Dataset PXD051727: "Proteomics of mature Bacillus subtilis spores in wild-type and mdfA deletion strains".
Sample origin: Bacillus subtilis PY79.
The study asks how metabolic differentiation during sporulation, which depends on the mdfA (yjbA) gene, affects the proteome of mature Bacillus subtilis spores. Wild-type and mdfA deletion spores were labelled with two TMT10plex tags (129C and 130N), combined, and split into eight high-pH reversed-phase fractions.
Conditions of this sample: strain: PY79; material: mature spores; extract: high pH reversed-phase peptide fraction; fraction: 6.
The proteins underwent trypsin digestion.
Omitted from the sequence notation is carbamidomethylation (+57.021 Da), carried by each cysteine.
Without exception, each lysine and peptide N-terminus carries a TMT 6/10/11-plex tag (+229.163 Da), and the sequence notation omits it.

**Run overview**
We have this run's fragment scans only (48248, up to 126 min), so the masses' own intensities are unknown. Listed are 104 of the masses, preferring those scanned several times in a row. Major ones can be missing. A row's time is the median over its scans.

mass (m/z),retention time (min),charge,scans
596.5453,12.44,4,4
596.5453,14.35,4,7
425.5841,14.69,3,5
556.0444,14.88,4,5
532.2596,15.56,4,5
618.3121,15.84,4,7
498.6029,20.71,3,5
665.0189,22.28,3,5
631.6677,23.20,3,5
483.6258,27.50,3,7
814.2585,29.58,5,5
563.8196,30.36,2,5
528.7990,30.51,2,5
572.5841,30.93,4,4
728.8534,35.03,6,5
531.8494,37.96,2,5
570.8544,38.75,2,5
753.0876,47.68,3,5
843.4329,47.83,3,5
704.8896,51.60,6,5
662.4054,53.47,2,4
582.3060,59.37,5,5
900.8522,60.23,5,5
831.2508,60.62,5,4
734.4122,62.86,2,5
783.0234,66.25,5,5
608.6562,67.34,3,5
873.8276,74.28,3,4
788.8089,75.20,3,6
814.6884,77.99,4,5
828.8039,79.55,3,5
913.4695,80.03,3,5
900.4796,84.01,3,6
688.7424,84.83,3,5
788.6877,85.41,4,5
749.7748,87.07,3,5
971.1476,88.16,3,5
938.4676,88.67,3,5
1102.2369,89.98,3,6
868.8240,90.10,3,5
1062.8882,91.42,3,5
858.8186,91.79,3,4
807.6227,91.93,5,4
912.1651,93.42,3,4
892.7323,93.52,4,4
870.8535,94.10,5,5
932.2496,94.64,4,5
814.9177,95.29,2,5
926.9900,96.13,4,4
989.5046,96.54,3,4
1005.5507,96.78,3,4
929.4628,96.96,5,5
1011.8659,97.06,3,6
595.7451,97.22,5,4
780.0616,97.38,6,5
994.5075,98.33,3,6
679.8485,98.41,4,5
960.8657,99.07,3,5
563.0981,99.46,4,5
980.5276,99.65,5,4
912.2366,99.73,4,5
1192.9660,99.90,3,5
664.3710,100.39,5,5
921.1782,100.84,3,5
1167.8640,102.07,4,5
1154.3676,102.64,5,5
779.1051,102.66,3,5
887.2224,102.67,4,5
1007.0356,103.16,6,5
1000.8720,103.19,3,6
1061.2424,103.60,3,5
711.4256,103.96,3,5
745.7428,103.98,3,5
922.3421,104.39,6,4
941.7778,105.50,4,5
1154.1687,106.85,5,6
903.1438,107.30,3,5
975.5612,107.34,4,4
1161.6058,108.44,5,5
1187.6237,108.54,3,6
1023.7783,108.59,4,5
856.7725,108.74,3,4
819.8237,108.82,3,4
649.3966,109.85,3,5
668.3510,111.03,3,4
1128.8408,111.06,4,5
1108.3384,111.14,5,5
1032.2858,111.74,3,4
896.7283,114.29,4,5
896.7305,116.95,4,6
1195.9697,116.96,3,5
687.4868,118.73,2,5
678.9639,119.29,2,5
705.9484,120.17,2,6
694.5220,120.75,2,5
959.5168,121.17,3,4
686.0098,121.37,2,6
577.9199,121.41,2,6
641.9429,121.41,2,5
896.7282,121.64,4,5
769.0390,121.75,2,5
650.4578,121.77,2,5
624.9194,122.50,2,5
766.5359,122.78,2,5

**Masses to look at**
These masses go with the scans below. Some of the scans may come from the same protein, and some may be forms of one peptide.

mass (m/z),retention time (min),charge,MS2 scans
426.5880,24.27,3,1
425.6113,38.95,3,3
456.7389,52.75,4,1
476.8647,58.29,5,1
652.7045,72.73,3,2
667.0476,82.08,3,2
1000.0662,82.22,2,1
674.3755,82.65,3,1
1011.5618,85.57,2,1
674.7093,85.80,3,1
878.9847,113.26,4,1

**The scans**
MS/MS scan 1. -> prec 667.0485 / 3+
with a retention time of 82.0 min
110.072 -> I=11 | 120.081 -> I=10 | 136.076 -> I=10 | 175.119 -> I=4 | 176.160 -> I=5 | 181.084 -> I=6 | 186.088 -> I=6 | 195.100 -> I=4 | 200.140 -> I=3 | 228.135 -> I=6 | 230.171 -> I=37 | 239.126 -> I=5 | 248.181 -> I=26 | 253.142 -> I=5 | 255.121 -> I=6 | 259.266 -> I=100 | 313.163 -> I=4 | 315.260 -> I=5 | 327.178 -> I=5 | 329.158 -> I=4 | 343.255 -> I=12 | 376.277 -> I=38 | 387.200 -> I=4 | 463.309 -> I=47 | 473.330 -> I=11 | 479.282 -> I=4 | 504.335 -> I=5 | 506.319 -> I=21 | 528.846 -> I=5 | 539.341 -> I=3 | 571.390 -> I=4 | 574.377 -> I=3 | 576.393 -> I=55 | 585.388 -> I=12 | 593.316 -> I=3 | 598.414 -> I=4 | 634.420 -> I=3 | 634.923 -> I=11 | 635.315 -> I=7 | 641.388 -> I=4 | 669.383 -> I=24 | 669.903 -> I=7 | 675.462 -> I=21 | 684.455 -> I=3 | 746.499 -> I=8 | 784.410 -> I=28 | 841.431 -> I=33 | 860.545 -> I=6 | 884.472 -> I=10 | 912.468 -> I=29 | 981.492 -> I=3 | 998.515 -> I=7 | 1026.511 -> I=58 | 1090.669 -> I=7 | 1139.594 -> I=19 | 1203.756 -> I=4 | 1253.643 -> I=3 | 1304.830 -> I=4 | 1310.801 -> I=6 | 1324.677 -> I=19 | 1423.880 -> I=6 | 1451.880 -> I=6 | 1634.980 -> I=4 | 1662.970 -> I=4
Assigned peaks: 376.28 y1, 463.31 y2, 576.39 y3, 675.46 y4, 746.50 y5, 860.55 y6, 343.26 b1, 506.32 b2, 669.38 b3, 784.41 b4, 841.43 b5, 912.47 b6, 1026.51 b7, 1139.59 b8, 1253.64 b9, 1324.68 b10, 315.26 a1, 641.39 a3, 884.47 a6, 998.52 a7, 186.09 internal AN, 200.14 internal NL-CO, 228.14 internal NL, 136.08 imm(Y), 230.17 intact tag
Peptide candidates:
1) LYYDGANLNAVLSK (confidence 0.99)
Protein: Probable glycine dehydrogenase (decarboxylating) subunit 2 (gcvPB, P54377)

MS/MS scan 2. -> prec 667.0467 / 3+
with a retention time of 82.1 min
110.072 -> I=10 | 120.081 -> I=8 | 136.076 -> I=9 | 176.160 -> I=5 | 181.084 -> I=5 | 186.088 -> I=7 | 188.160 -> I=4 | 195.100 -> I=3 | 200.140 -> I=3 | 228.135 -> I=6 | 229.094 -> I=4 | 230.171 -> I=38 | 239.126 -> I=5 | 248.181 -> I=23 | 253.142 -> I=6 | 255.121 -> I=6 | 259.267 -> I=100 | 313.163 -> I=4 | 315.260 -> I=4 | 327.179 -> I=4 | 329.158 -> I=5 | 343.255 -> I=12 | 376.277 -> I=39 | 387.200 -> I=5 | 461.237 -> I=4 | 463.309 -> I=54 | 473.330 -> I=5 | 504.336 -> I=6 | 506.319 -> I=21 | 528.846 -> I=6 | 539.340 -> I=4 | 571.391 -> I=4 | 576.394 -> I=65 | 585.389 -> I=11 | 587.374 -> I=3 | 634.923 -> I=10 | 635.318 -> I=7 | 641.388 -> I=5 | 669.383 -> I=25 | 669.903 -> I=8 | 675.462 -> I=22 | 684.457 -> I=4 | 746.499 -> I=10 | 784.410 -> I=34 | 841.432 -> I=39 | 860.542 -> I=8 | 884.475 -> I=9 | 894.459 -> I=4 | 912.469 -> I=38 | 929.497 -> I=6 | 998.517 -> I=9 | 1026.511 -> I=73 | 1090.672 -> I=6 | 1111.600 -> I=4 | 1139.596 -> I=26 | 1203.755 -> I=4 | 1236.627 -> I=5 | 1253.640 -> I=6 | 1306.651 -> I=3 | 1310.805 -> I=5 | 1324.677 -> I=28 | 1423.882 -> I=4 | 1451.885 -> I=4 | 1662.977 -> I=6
The same precursor as scan 1 and at about the same time. Shared peaks include scan 1's b9, b10, y1, y2, y3, y4, y5 and y6.
Assigned peaks: 376.28 y1, 463.31 y2, 576.39 y3, 675.46 y4, 746.50 y5, 860.54 y6, 343.26 b1, 506.32 b2, 669.38 b3, 784.41 b4, 841.43 b5, 912.47 b6, 1026.51 b7, 1139.60 b8, 1253.64 b9, 1324.68 b10, 894.46 b6-H2O, 315.26 a1, 641.39 a3, 884.48 a6, 998.52 a7, 1111.60 a8, 186.09 internal AN, 200.14 internal NL-CO, 228.14 internal NL, 136.08 imm(Y), 230.17 intact tag
Peptide candidates:
1) LYYDGANLNAVLSK (confidence 0.99)
Protein: Probable glycine dehydrogenase (decarboxylating) subunit 2 (gcvPB, P54377)

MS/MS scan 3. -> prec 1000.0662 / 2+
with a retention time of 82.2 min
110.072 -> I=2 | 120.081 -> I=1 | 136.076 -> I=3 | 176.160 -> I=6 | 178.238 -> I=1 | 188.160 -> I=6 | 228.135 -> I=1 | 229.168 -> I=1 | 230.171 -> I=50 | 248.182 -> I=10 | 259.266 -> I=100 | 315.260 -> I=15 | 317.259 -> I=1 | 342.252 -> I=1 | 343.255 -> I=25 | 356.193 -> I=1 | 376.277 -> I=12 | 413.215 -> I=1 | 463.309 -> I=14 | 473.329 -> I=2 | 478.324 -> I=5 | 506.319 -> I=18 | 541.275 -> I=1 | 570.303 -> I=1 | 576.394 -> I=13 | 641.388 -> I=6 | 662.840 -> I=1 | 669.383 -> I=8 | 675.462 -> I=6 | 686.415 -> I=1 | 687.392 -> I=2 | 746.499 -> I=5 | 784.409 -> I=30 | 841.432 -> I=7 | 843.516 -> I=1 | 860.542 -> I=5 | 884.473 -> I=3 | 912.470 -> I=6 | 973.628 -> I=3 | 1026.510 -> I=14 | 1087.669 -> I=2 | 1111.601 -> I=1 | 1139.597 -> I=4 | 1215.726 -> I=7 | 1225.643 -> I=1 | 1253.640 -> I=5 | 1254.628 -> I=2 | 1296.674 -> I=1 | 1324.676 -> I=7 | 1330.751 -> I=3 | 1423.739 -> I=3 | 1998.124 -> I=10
The same neutral mass as scan 2, at another charge and at about the same time. The peaks in common include that scan's b9, b10, y1, y2, y3, y4, y5 and y6.
Assigned peaks: 376.28 y1, 463.31 y2, 576.39 y3, 675.46 y4, 746.50 y5, 860.54 y6, 973.63 y7, 1087.67 y8, 1215.73 y10, 1330.75 y11, 343.26 b1, 506.32 b2, 669.38 b3, 784.41 b4, 841.43 b5, 912.47 b6, 1026.51 b7, 1139.60 b8, 1253.64 b9, 1324.68 b10, 1423.74 b11, 843.52 y6-NH3, 315.26 a1, 478.32 a2, 641.39 a3, 884.47 a6, 1111.60 a8, 1225.64 a9, 1296.67 a10, 228.14 internal NL, 356.19 internal GANL, 413.22 internal ANLN, 136.08 imm(Y), 230.17 intact tag
Peptide candidates:
1) LYYDGANLNAVLSK (confidence 0.99)
Protein: Probable glycine dehydrogenase (decarboxylating) subunit 2 (gcvPB, P54377)

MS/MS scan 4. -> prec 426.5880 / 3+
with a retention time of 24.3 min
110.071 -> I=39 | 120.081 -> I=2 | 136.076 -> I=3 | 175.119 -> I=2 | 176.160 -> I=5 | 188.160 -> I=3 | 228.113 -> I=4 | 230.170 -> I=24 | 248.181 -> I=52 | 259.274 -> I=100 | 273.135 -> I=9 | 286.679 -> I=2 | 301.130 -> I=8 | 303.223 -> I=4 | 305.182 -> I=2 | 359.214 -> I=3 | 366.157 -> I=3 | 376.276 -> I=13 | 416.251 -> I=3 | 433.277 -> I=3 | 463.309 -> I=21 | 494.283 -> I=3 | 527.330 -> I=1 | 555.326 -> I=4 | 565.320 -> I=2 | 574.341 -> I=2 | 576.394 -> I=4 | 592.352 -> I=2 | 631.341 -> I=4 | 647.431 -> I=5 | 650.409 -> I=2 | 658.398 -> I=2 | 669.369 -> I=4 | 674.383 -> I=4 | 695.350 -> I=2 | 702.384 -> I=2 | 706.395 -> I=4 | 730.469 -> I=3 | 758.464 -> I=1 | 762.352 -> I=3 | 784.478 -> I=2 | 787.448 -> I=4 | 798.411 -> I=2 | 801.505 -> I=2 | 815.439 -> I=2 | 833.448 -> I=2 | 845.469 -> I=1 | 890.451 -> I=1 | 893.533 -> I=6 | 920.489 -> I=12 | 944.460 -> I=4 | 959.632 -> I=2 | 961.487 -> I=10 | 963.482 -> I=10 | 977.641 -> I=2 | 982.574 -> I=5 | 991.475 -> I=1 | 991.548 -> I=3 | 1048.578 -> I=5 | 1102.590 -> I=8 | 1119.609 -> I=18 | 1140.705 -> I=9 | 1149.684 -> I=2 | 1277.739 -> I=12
Assigned peaks: 376.28 y1, 463.31 y2, 576.39 y3, 647.43 y4, 631.34 b3, 702.38 b4, 730.47 y5-H2O, 893.53 y6-H2O, 674.38 a4, 110.07 imm(H), 136.08 imm(Y), 230.17 intact tag
Peptide candidates:
1) HYTALSK (confidence 0.90)
Protein: Probable glycine dehydrogenase (decarboxylating) subunit 2 (gcvPB, P54377)

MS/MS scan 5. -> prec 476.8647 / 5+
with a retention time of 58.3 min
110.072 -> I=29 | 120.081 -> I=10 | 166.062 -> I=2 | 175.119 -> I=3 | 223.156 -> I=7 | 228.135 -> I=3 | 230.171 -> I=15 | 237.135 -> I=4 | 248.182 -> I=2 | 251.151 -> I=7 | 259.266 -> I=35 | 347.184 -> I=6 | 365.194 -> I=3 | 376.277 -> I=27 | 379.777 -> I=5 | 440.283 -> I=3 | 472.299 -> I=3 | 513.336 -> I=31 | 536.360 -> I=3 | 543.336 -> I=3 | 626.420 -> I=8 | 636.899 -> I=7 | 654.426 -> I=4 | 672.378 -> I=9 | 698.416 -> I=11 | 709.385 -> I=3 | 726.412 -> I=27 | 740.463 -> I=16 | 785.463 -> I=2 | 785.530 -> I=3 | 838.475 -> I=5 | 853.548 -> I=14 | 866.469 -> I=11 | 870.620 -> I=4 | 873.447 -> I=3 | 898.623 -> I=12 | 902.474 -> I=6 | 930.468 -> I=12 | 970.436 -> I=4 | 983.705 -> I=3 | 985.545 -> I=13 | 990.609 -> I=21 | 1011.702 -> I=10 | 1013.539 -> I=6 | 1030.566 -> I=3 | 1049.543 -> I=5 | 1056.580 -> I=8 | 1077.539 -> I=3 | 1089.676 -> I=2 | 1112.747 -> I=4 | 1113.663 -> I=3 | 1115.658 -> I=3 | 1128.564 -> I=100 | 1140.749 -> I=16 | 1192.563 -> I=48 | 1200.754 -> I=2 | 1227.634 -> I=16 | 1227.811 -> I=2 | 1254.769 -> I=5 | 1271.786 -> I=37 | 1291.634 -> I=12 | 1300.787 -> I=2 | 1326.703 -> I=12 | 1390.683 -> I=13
Assigned peaks: 376.28 y1, 513.34 y2, 626.42 y3, 740.46 y4, 853.55 y5, 990.61 y6, 1089.68 y7, 726.41 b5, 873.45 b6, 930.47 b7, 1077.54 b8, 1192.56 b9, 1291.63 b10, 440.28 b2-NH3, 709.39 b5-NH3, 866.47 b7-CH4SO, 1013.54 b8-CH4SO, 1128.56 b9-CH4SO, 1227.63 b10-CH4SO, 1326.70 b11-CH4SO, 698.42 a5, 902.47 a7, 1049.54 a8, 223.16 internal HL-CO, 228.14 internal LN, 237.14 internal VH, 251.15 internal HL, 365.19 internal HLN, 110.07 imm(H), 120.08 imm(F), 230.17 intact tag
Peptide candidates:
1) ARPGDM[Oxidation]GFDVVHLNLHK (confidence 0.99)
Protein: Probable glycine dehydrogenase (decarboxylating) subunit 2 (gcvPB, P54377)

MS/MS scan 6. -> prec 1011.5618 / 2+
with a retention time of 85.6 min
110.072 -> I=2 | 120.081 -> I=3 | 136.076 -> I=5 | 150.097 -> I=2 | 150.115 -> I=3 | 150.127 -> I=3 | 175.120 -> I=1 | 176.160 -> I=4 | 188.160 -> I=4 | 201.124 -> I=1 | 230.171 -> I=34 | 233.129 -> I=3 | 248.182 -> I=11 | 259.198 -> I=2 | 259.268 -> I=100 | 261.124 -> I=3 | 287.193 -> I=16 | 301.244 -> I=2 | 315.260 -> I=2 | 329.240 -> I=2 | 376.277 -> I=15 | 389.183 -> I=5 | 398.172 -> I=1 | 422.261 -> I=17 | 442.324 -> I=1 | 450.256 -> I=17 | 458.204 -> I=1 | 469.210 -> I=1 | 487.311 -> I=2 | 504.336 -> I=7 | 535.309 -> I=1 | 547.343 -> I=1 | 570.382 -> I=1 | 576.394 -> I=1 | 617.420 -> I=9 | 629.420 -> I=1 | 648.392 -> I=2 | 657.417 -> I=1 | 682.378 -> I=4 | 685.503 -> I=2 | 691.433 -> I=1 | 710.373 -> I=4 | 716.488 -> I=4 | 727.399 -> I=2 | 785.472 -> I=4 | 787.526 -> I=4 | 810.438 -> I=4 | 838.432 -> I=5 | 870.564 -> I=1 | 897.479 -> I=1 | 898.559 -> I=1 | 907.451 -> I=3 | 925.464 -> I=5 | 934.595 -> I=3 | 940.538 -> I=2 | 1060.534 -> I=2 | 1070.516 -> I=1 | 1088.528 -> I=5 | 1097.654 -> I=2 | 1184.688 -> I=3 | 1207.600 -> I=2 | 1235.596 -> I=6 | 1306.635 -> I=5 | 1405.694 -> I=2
Assigned peaks: 376.28 y1, 504.34 y2, 617.42 y3, 716.49 y4, 787.53 y5, 934.60 y6, 1097.65 y7, 1184.69 y8, 287.19 b1, 450.26 b2, 710.37 b4, 838.43 b5, 925.46 b6, 1088.53 b7, 1235.60 b8, 1306.64 b9, 1405.69 b10, 487.31 y2-NH3, 907.45 b6-H2O, 1070.52 b7-H2O, 259.20 a1, 422.26 a2, 682.38 a4, 810.44 a5, 1060.53 a7, 1207.60 a8, 389.18 internal PYQ, 398.17 internal SYF, 469.21 internal SYFA, 120.08 imm(F), 136.08 imm(Y), 230.17 intact tag
Peptide candidates:
1) GYPYQSYFAVLQK (confidence 0.99)
Protein: Uncharacterized protein YjcN (yjcN, O31636)

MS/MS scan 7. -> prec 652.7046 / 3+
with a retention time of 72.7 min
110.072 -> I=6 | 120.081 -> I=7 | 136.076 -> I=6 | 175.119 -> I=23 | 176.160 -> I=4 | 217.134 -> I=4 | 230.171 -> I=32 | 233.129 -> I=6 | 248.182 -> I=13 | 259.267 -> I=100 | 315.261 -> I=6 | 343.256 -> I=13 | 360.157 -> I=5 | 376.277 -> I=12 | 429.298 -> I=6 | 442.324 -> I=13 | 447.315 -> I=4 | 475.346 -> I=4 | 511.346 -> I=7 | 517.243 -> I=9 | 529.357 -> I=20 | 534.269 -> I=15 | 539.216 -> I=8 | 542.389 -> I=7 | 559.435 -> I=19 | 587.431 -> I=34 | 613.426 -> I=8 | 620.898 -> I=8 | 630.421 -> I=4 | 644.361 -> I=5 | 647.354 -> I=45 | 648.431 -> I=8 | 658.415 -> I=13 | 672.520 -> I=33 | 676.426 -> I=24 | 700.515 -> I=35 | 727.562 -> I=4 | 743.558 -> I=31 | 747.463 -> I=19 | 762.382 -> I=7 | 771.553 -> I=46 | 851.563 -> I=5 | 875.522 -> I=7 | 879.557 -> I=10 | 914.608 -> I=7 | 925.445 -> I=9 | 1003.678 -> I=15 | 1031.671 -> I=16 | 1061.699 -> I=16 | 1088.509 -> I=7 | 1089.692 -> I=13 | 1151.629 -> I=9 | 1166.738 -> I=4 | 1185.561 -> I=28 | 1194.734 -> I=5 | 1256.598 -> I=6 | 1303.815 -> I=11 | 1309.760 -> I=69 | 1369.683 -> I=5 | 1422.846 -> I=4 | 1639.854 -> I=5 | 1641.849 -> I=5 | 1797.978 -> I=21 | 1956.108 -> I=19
Assigned peaks: 175.12 y1, 534.27 y4, 647.35 y5, 762.38 y6, 925.45 y7, 1088.51 y8, 1185.56 y9, 1256.60 y10, 1369.68 y11, 587.43 b1, 700.52 b2, 771.55 b3, 1031.67 b5, 1194.73 b6, 1309.76 b7, 1422.85 b8, 517.24 y4-NH3, 559.44 a1, 672.52 a2, 743.56 a3, 1003.68 a5, 1166.74 a6, 1956.11 parent, 360.16 internal PFD, 539.22 internal PYYD, 120.08 imm(F), 136.08 imm(Y), 230.17 intact tag
Peptide candidates:
1) KLAPYYDLPFDR (confidence 0.99)
Protein: Probable glycine dehydrogenase (decarboxylating) subunit 2 (gcvPB, P54377)

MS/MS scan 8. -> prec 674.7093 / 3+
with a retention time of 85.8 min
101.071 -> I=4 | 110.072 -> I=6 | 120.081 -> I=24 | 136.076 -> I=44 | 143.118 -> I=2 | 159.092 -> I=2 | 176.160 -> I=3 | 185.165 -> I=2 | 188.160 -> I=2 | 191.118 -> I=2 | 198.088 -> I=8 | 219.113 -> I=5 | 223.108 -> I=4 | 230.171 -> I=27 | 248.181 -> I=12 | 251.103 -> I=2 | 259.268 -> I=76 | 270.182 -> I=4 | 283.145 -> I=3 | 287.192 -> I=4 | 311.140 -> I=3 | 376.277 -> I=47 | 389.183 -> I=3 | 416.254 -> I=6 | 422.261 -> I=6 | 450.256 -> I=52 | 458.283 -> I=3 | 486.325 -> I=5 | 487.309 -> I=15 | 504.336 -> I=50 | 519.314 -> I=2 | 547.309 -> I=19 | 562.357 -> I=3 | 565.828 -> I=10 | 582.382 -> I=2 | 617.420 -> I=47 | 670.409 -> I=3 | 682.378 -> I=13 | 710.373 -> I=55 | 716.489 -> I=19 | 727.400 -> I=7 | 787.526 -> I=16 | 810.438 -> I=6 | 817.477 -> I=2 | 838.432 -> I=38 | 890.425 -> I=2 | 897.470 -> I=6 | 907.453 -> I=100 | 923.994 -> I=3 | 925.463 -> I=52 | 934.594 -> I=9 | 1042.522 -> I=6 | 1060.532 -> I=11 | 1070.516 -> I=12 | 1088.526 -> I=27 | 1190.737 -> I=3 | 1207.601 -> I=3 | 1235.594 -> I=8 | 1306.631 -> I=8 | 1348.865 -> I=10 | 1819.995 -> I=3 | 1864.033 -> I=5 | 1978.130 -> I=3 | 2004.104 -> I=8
Same neutral mass as scan 6, at another charge and at about the same time. The peaks in common include scan 6's b8, b9, y1, y2, y3, y4, y5 and y6.
Assigned peaks: 376.28 y1, 504.34 y2, 617.42 y3, 716.49 y4, 787.53 y5, 934.59 y6, 287.19 b1, 450.26 b2, 547.31 b3, 710.37 b4, 838.43 b5, 925.46 b6, 1088.53 b7, 1235.59 b8, 1306.63 b9, 486.33 y2-H2O, 487.31 y2-NH3, 907.45 b6-H2O, 1070.52 b7-H2O, 422.26 a2, 519.31 a3, 682.38 a4, 810.44 a5, 897.47 a6, 1060.53 a7, 1207.60 a8, 191.12 internal FA-CO, 219.11 internal FA, 223.11 internal SY-CO, 251.10 internal SY, 283.15 internal YF-CO, 311.14 internal YF, 389.18 internal PYQ, 101.07 imm(Q), 120.08 imm(F), 136.08 imm(Y), 230.17 intact tag
Peptide candidates:
1) GYPYQSYFAVLQK (confidence 0.99)
Protein: Uncharacterized protein YjcN (yjcN, O31636)

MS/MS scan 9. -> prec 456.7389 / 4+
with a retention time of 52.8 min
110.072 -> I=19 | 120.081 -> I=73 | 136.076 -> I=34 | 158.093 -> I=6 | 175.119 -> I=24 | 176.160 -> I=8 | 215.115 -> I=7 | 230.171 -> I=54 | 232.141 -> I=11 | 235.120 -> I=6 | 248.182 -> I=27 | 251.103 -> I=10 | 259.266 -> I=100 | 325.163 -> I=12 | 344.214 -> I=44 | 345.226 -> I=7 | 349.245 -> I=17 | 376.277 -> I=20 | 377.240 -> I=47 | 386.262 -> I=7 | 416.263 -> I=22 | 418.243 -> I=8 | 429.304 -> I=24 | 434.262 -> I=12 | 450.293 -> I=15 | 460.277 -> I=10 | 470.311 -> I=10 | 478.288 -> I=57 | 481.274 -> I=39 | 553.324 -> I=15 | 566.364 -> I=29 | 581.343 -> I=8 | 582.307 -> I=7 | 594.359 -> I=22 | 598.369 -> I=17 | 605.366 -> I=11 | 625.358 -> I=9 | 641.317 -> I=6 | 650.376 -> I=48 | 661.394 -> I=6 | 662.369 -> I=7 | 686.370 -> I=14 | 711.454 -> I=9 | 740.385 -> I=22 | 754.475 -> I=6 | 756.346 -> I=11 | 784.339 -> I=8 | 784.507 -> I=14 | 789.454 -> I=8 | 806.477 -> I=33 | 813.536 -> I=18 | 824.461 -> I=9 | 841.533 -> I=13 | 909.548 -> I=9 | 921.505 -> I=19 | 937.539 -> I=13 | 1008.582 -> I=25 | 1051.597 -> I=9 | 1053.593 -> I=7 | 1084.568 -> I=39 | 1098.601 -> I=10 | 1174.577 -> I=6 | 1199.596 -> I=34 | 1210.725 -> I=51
Assigned peaks: 175.12 y1, 232.14 y2, 345.23 y3, 416.26 y4, 553.32 y5, 650.38 y6, 806.48 y7, 921.51 y8, 1084.57 y9, 1199.60 y10, 377.24 b1, 478.29 b2, 625.36 b3, 740.39 b4, 1174.58 b7, 158.09 y1-NH3, 215.12 y2-NH3, 789.45 y7-NH3, 460.28 b2-H2O, 349.25 a1, 450.29 a2, 235.12 internal PH, 110.07 imm(H), 120.08 imm(F), 136.08 imm(Y), 230.17 intact tag
Peptide candidates:
1) FTFDYDRPHAIGR (confidence 0.99)
Protein: Probable glycine dehydrogenase (decarboxylating) subunit 2 (gcvPB, P54377)

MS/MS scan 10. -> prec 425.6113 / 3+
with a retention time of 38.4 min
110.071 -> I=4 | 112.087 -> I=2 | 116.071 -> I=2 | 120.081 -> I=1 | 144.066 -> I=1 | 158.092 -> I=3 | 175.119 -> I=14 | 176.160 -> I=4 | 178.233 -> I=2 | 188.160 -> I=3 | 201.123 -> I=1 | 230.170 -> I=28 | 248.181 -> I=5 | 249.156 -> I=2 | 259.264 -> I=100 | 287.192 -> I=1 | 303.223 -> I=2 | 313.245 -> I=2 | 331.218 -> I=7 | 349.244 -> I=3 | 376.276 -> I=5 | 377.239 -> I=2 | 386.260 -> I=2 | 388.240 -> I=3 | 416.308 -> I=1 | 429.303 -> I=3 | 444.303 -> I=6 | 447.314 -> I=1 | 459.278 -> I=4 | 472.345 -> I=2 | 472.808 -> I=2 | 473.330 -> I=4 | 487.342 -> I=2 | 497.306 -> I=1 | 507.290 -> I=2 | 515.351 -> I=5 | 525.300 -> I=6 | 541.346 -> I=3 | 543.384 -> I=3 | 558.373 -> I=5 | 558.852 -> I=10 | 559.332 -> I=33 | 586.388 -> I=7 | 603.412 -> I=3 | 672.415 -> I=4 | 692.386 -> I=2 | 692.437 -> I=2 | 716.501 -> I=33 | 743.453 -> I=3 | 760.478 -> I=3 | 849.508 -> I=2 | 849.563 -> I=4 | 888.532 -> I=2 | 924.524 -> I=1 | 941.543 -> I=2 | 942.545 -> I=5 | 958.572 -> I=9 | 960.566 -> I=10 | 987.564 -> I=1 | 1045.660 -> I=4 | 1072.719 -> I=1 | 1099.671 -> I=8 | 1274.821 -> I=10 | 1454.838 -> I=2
Assigned peaks: 175.12 y1, 603.41 y3, 716.50 y4, 472.81 y6 2+, 331.22 b1, 444.30 b2, 559.33 b3, 672.42 b4, 743.45 b5, 158.09 y1-NH3, 515.35 y2-NH3, 586.39 y3-NH3, 303.22 a1, 416.31 a2, 1274.82 parent, 112.09 imm(R-NH3), 230.17 intact tag
Peptide candidates:
1) TLDIAKR (confidence 0.95)
Protein: Probable glycine dehydrogenase (decarboxylating) subunit 2 (gcvPB, P54377) (or a close relative)

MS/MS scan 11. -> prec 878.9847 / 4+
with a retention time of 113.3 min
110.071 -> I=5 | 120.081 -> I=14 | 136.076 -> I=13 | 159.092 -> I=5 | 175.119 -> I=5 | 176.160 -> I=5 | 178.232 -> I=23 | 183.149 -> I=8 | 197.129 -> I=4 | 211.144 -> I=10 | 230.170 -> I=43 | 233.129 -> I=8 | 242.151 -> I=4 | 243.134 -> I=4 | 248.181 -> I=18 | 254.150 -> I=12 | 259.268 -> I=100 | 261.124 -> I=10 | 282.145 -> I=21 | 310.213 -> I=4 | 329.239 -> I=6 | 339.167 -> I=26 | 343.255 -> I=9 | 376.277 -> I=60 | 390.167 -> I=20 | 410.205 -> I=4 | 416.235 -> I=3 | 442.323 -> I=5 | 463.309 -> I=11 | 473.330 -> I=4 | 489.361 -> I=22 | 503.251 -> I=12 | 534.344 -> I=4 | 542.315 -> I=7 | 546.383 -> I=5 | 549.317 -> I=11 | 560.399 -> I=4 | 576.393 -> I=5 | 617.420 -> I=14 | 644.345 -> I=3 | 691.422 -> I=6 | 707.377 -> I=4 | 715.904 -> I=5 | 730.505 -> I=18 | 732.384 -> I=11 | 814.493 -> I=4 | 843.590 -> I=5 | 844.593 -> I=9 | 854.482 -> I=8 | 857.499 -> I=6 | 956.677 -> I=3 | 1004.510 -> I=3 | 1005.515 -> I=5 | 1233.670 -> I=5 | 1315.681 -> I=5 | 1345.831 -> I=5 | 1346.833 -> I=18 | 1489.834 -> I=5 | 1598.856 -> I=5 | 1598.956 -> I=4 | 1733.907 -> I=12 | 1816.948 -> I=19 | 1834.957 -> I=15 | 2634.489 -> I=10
Assigned peaks: 376.28 y1, 463.31 y2, 576.39 y3, 691.42 y4, 854.48 y5, 343.26 b1, 1489.83 b12, 1733.91 b14, 1834.96 b15, 1816.95 b15-H2O, 242.15 internal GAL, 110.07 imm(H), 120.08 imm(F), 136.08 imm(Y), 230.17 intact tag
Peptide candidates:
1) IPGFAAIHPLQDEDTVQGALELLYDLSK as its M+1 isotope (confidence 0.90)
Protein: Probable glycine dehydrogenase (decarboxylating) subunit 2 (gcvPB, P54377)

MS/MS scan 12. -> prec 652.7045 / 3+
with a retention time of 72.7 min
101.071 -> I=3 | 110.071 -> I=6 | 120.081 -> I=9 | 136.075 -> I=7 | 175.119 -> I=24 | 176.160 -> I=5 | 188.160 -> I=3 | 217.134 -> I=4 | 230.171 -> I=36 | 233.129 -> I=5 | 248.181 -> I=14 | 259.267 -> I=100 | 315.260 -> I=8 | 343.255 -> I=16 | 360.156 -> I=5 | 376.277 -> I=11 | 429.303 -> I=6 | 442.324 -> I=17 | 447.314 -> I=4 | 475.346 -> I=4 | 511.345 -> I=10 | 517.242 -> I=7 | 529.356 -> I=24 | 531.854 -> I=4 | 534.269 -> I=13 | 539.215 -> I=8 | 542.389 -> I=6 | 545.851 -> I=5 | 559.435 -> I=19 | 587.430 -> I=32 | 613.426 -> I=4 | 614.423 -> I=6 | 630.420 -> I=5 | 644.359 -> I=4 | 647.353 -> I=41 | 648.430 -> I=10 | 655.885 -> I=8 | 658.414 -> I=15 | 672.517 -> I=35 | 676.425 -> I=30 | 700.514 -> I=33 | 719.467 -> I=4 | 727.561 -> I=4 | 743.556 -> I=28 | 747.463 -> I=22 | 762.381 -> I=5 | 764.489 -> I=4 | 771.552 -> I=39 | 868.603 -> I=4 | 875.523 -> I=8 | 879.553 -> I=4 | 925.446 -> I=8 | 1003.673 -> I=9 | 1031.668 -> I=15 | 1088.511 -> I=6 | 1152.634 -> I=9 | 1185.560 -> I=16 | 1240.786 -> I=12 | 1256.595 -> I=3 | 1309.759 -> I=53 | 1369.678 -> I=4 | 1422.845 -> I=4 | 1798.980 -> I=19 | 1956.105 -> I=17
The same precursor as scan 7 and at about the same time. Shared peaks include scan 7's y4, y5, y6, y7, y8, y9, y10 and y11.
Assigned peaks: 175.12 y1, 534.27 y4, 647.35 y5, 762.38 y6, 925.45 y7, 1088.51 y8, 1185.56 y9, 1256.60 y10, 1369.68 y11, 587.43 b1, 700.51 b2, 771.55 b3, 868.60 b4, 1031.67 b5, 1309.76 b7, 1422.85 b8, 517.24 y4-NH3, 559.44 a1, 672.52 a2, 743.56 a3, 1003.67 a5, 1956.11 parent, 360.16 internal PFD, 539.22 internal PYYD, 120.08 imm(F), 136.08 imm(Y), 230.17 intact tag
Peptide candidates:
1) KLAPYYDLPFDR (confidence 0.99)
Protein: Probable glycine dehydrogenase (decarboxylating) subunit 2 (gcvPB, P54377)

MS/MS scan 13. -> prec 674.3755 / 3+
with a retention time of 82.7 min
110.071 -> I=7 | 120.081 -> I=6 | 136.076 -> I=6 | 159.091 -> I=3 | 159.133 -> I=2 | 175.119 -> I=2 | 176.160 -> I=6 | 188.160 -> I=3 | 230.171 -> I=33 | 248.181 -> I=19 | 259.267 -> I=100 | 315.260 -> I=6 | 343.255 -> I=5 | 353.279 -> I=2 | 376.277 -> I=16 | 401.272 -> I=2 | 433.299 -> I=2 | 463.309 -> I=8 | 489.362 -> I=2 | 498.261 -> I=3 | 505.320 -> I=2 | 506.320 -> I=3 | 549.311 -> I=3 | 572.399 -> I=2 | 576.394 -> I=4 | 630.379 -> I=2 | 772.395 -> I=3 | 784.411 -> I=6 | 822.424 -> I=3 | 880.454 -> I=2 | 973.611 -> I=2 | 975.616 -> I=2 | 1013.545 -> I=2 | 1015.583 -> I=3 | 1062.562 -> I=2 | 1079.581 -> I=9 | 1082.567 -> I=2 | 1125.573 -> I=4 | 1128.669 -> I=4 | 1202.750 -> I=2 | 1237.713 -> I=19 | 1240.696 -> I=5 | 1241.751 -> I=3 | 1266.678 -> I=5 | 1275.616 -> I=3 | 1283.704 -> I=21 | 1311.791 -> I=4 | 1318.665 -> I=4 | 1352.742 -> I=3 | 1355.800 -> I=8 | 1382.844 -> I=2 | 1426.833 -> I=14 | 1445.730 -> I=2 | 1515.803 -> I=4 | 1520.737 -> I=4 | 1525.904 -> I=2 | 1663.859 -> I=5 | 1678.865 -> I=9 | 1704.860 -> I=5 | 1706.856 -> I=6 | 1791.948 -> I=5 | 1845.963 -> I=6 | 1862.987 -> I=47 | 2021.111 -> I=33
Assigned peaks: none
Peptide candidates: no peptide assigned

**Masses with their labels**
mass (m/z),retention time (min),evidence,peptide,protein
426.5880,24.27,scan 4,HYTALSK,gcvPB
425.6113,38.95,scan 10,TLDIAKR,gcvPB (or a close relative)
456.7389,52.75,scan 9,FTFDYDRPHAIGR,gcvPB
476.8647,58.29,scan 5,ARPGDM[Oxidation]GFDVVHLNLHK,gcvPB
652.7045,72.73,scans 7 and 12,KLAPYYDLPFDR,gcvPB
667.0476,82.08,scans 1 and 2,LYYDGANLNAVLSK,gcvPB
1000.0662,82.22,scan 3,LYYDGANLNAVLSK,gcvPB
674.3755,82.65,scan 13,unknown,-
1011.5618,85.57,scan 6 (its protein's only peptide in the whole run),GYPYQSYFAVLQK,yjcN (rests on one peptide)
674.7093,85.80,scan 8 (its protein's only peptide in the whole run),GYPYQSYFAVLQK,yjcN (rests on one peptide)
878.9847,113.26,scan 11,IPGFAAIHPLQDEDTVQGALELLYDLSK as its M+1 isotope,gcvPB

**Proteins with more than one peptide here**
- Scans 1, 2, 3, 4, 5, 7, 9, 10, 11 and 12: 7 peptides of Probable glycine dehydrogenase (decarboxylating) subunit 2 (gcvPB, P54377). These scans cover residues 59-65, 95-122, 243-273, 311-323, 366-377 and 397-403 of its 488 residues. 1 of the peptides could also come from a close relative.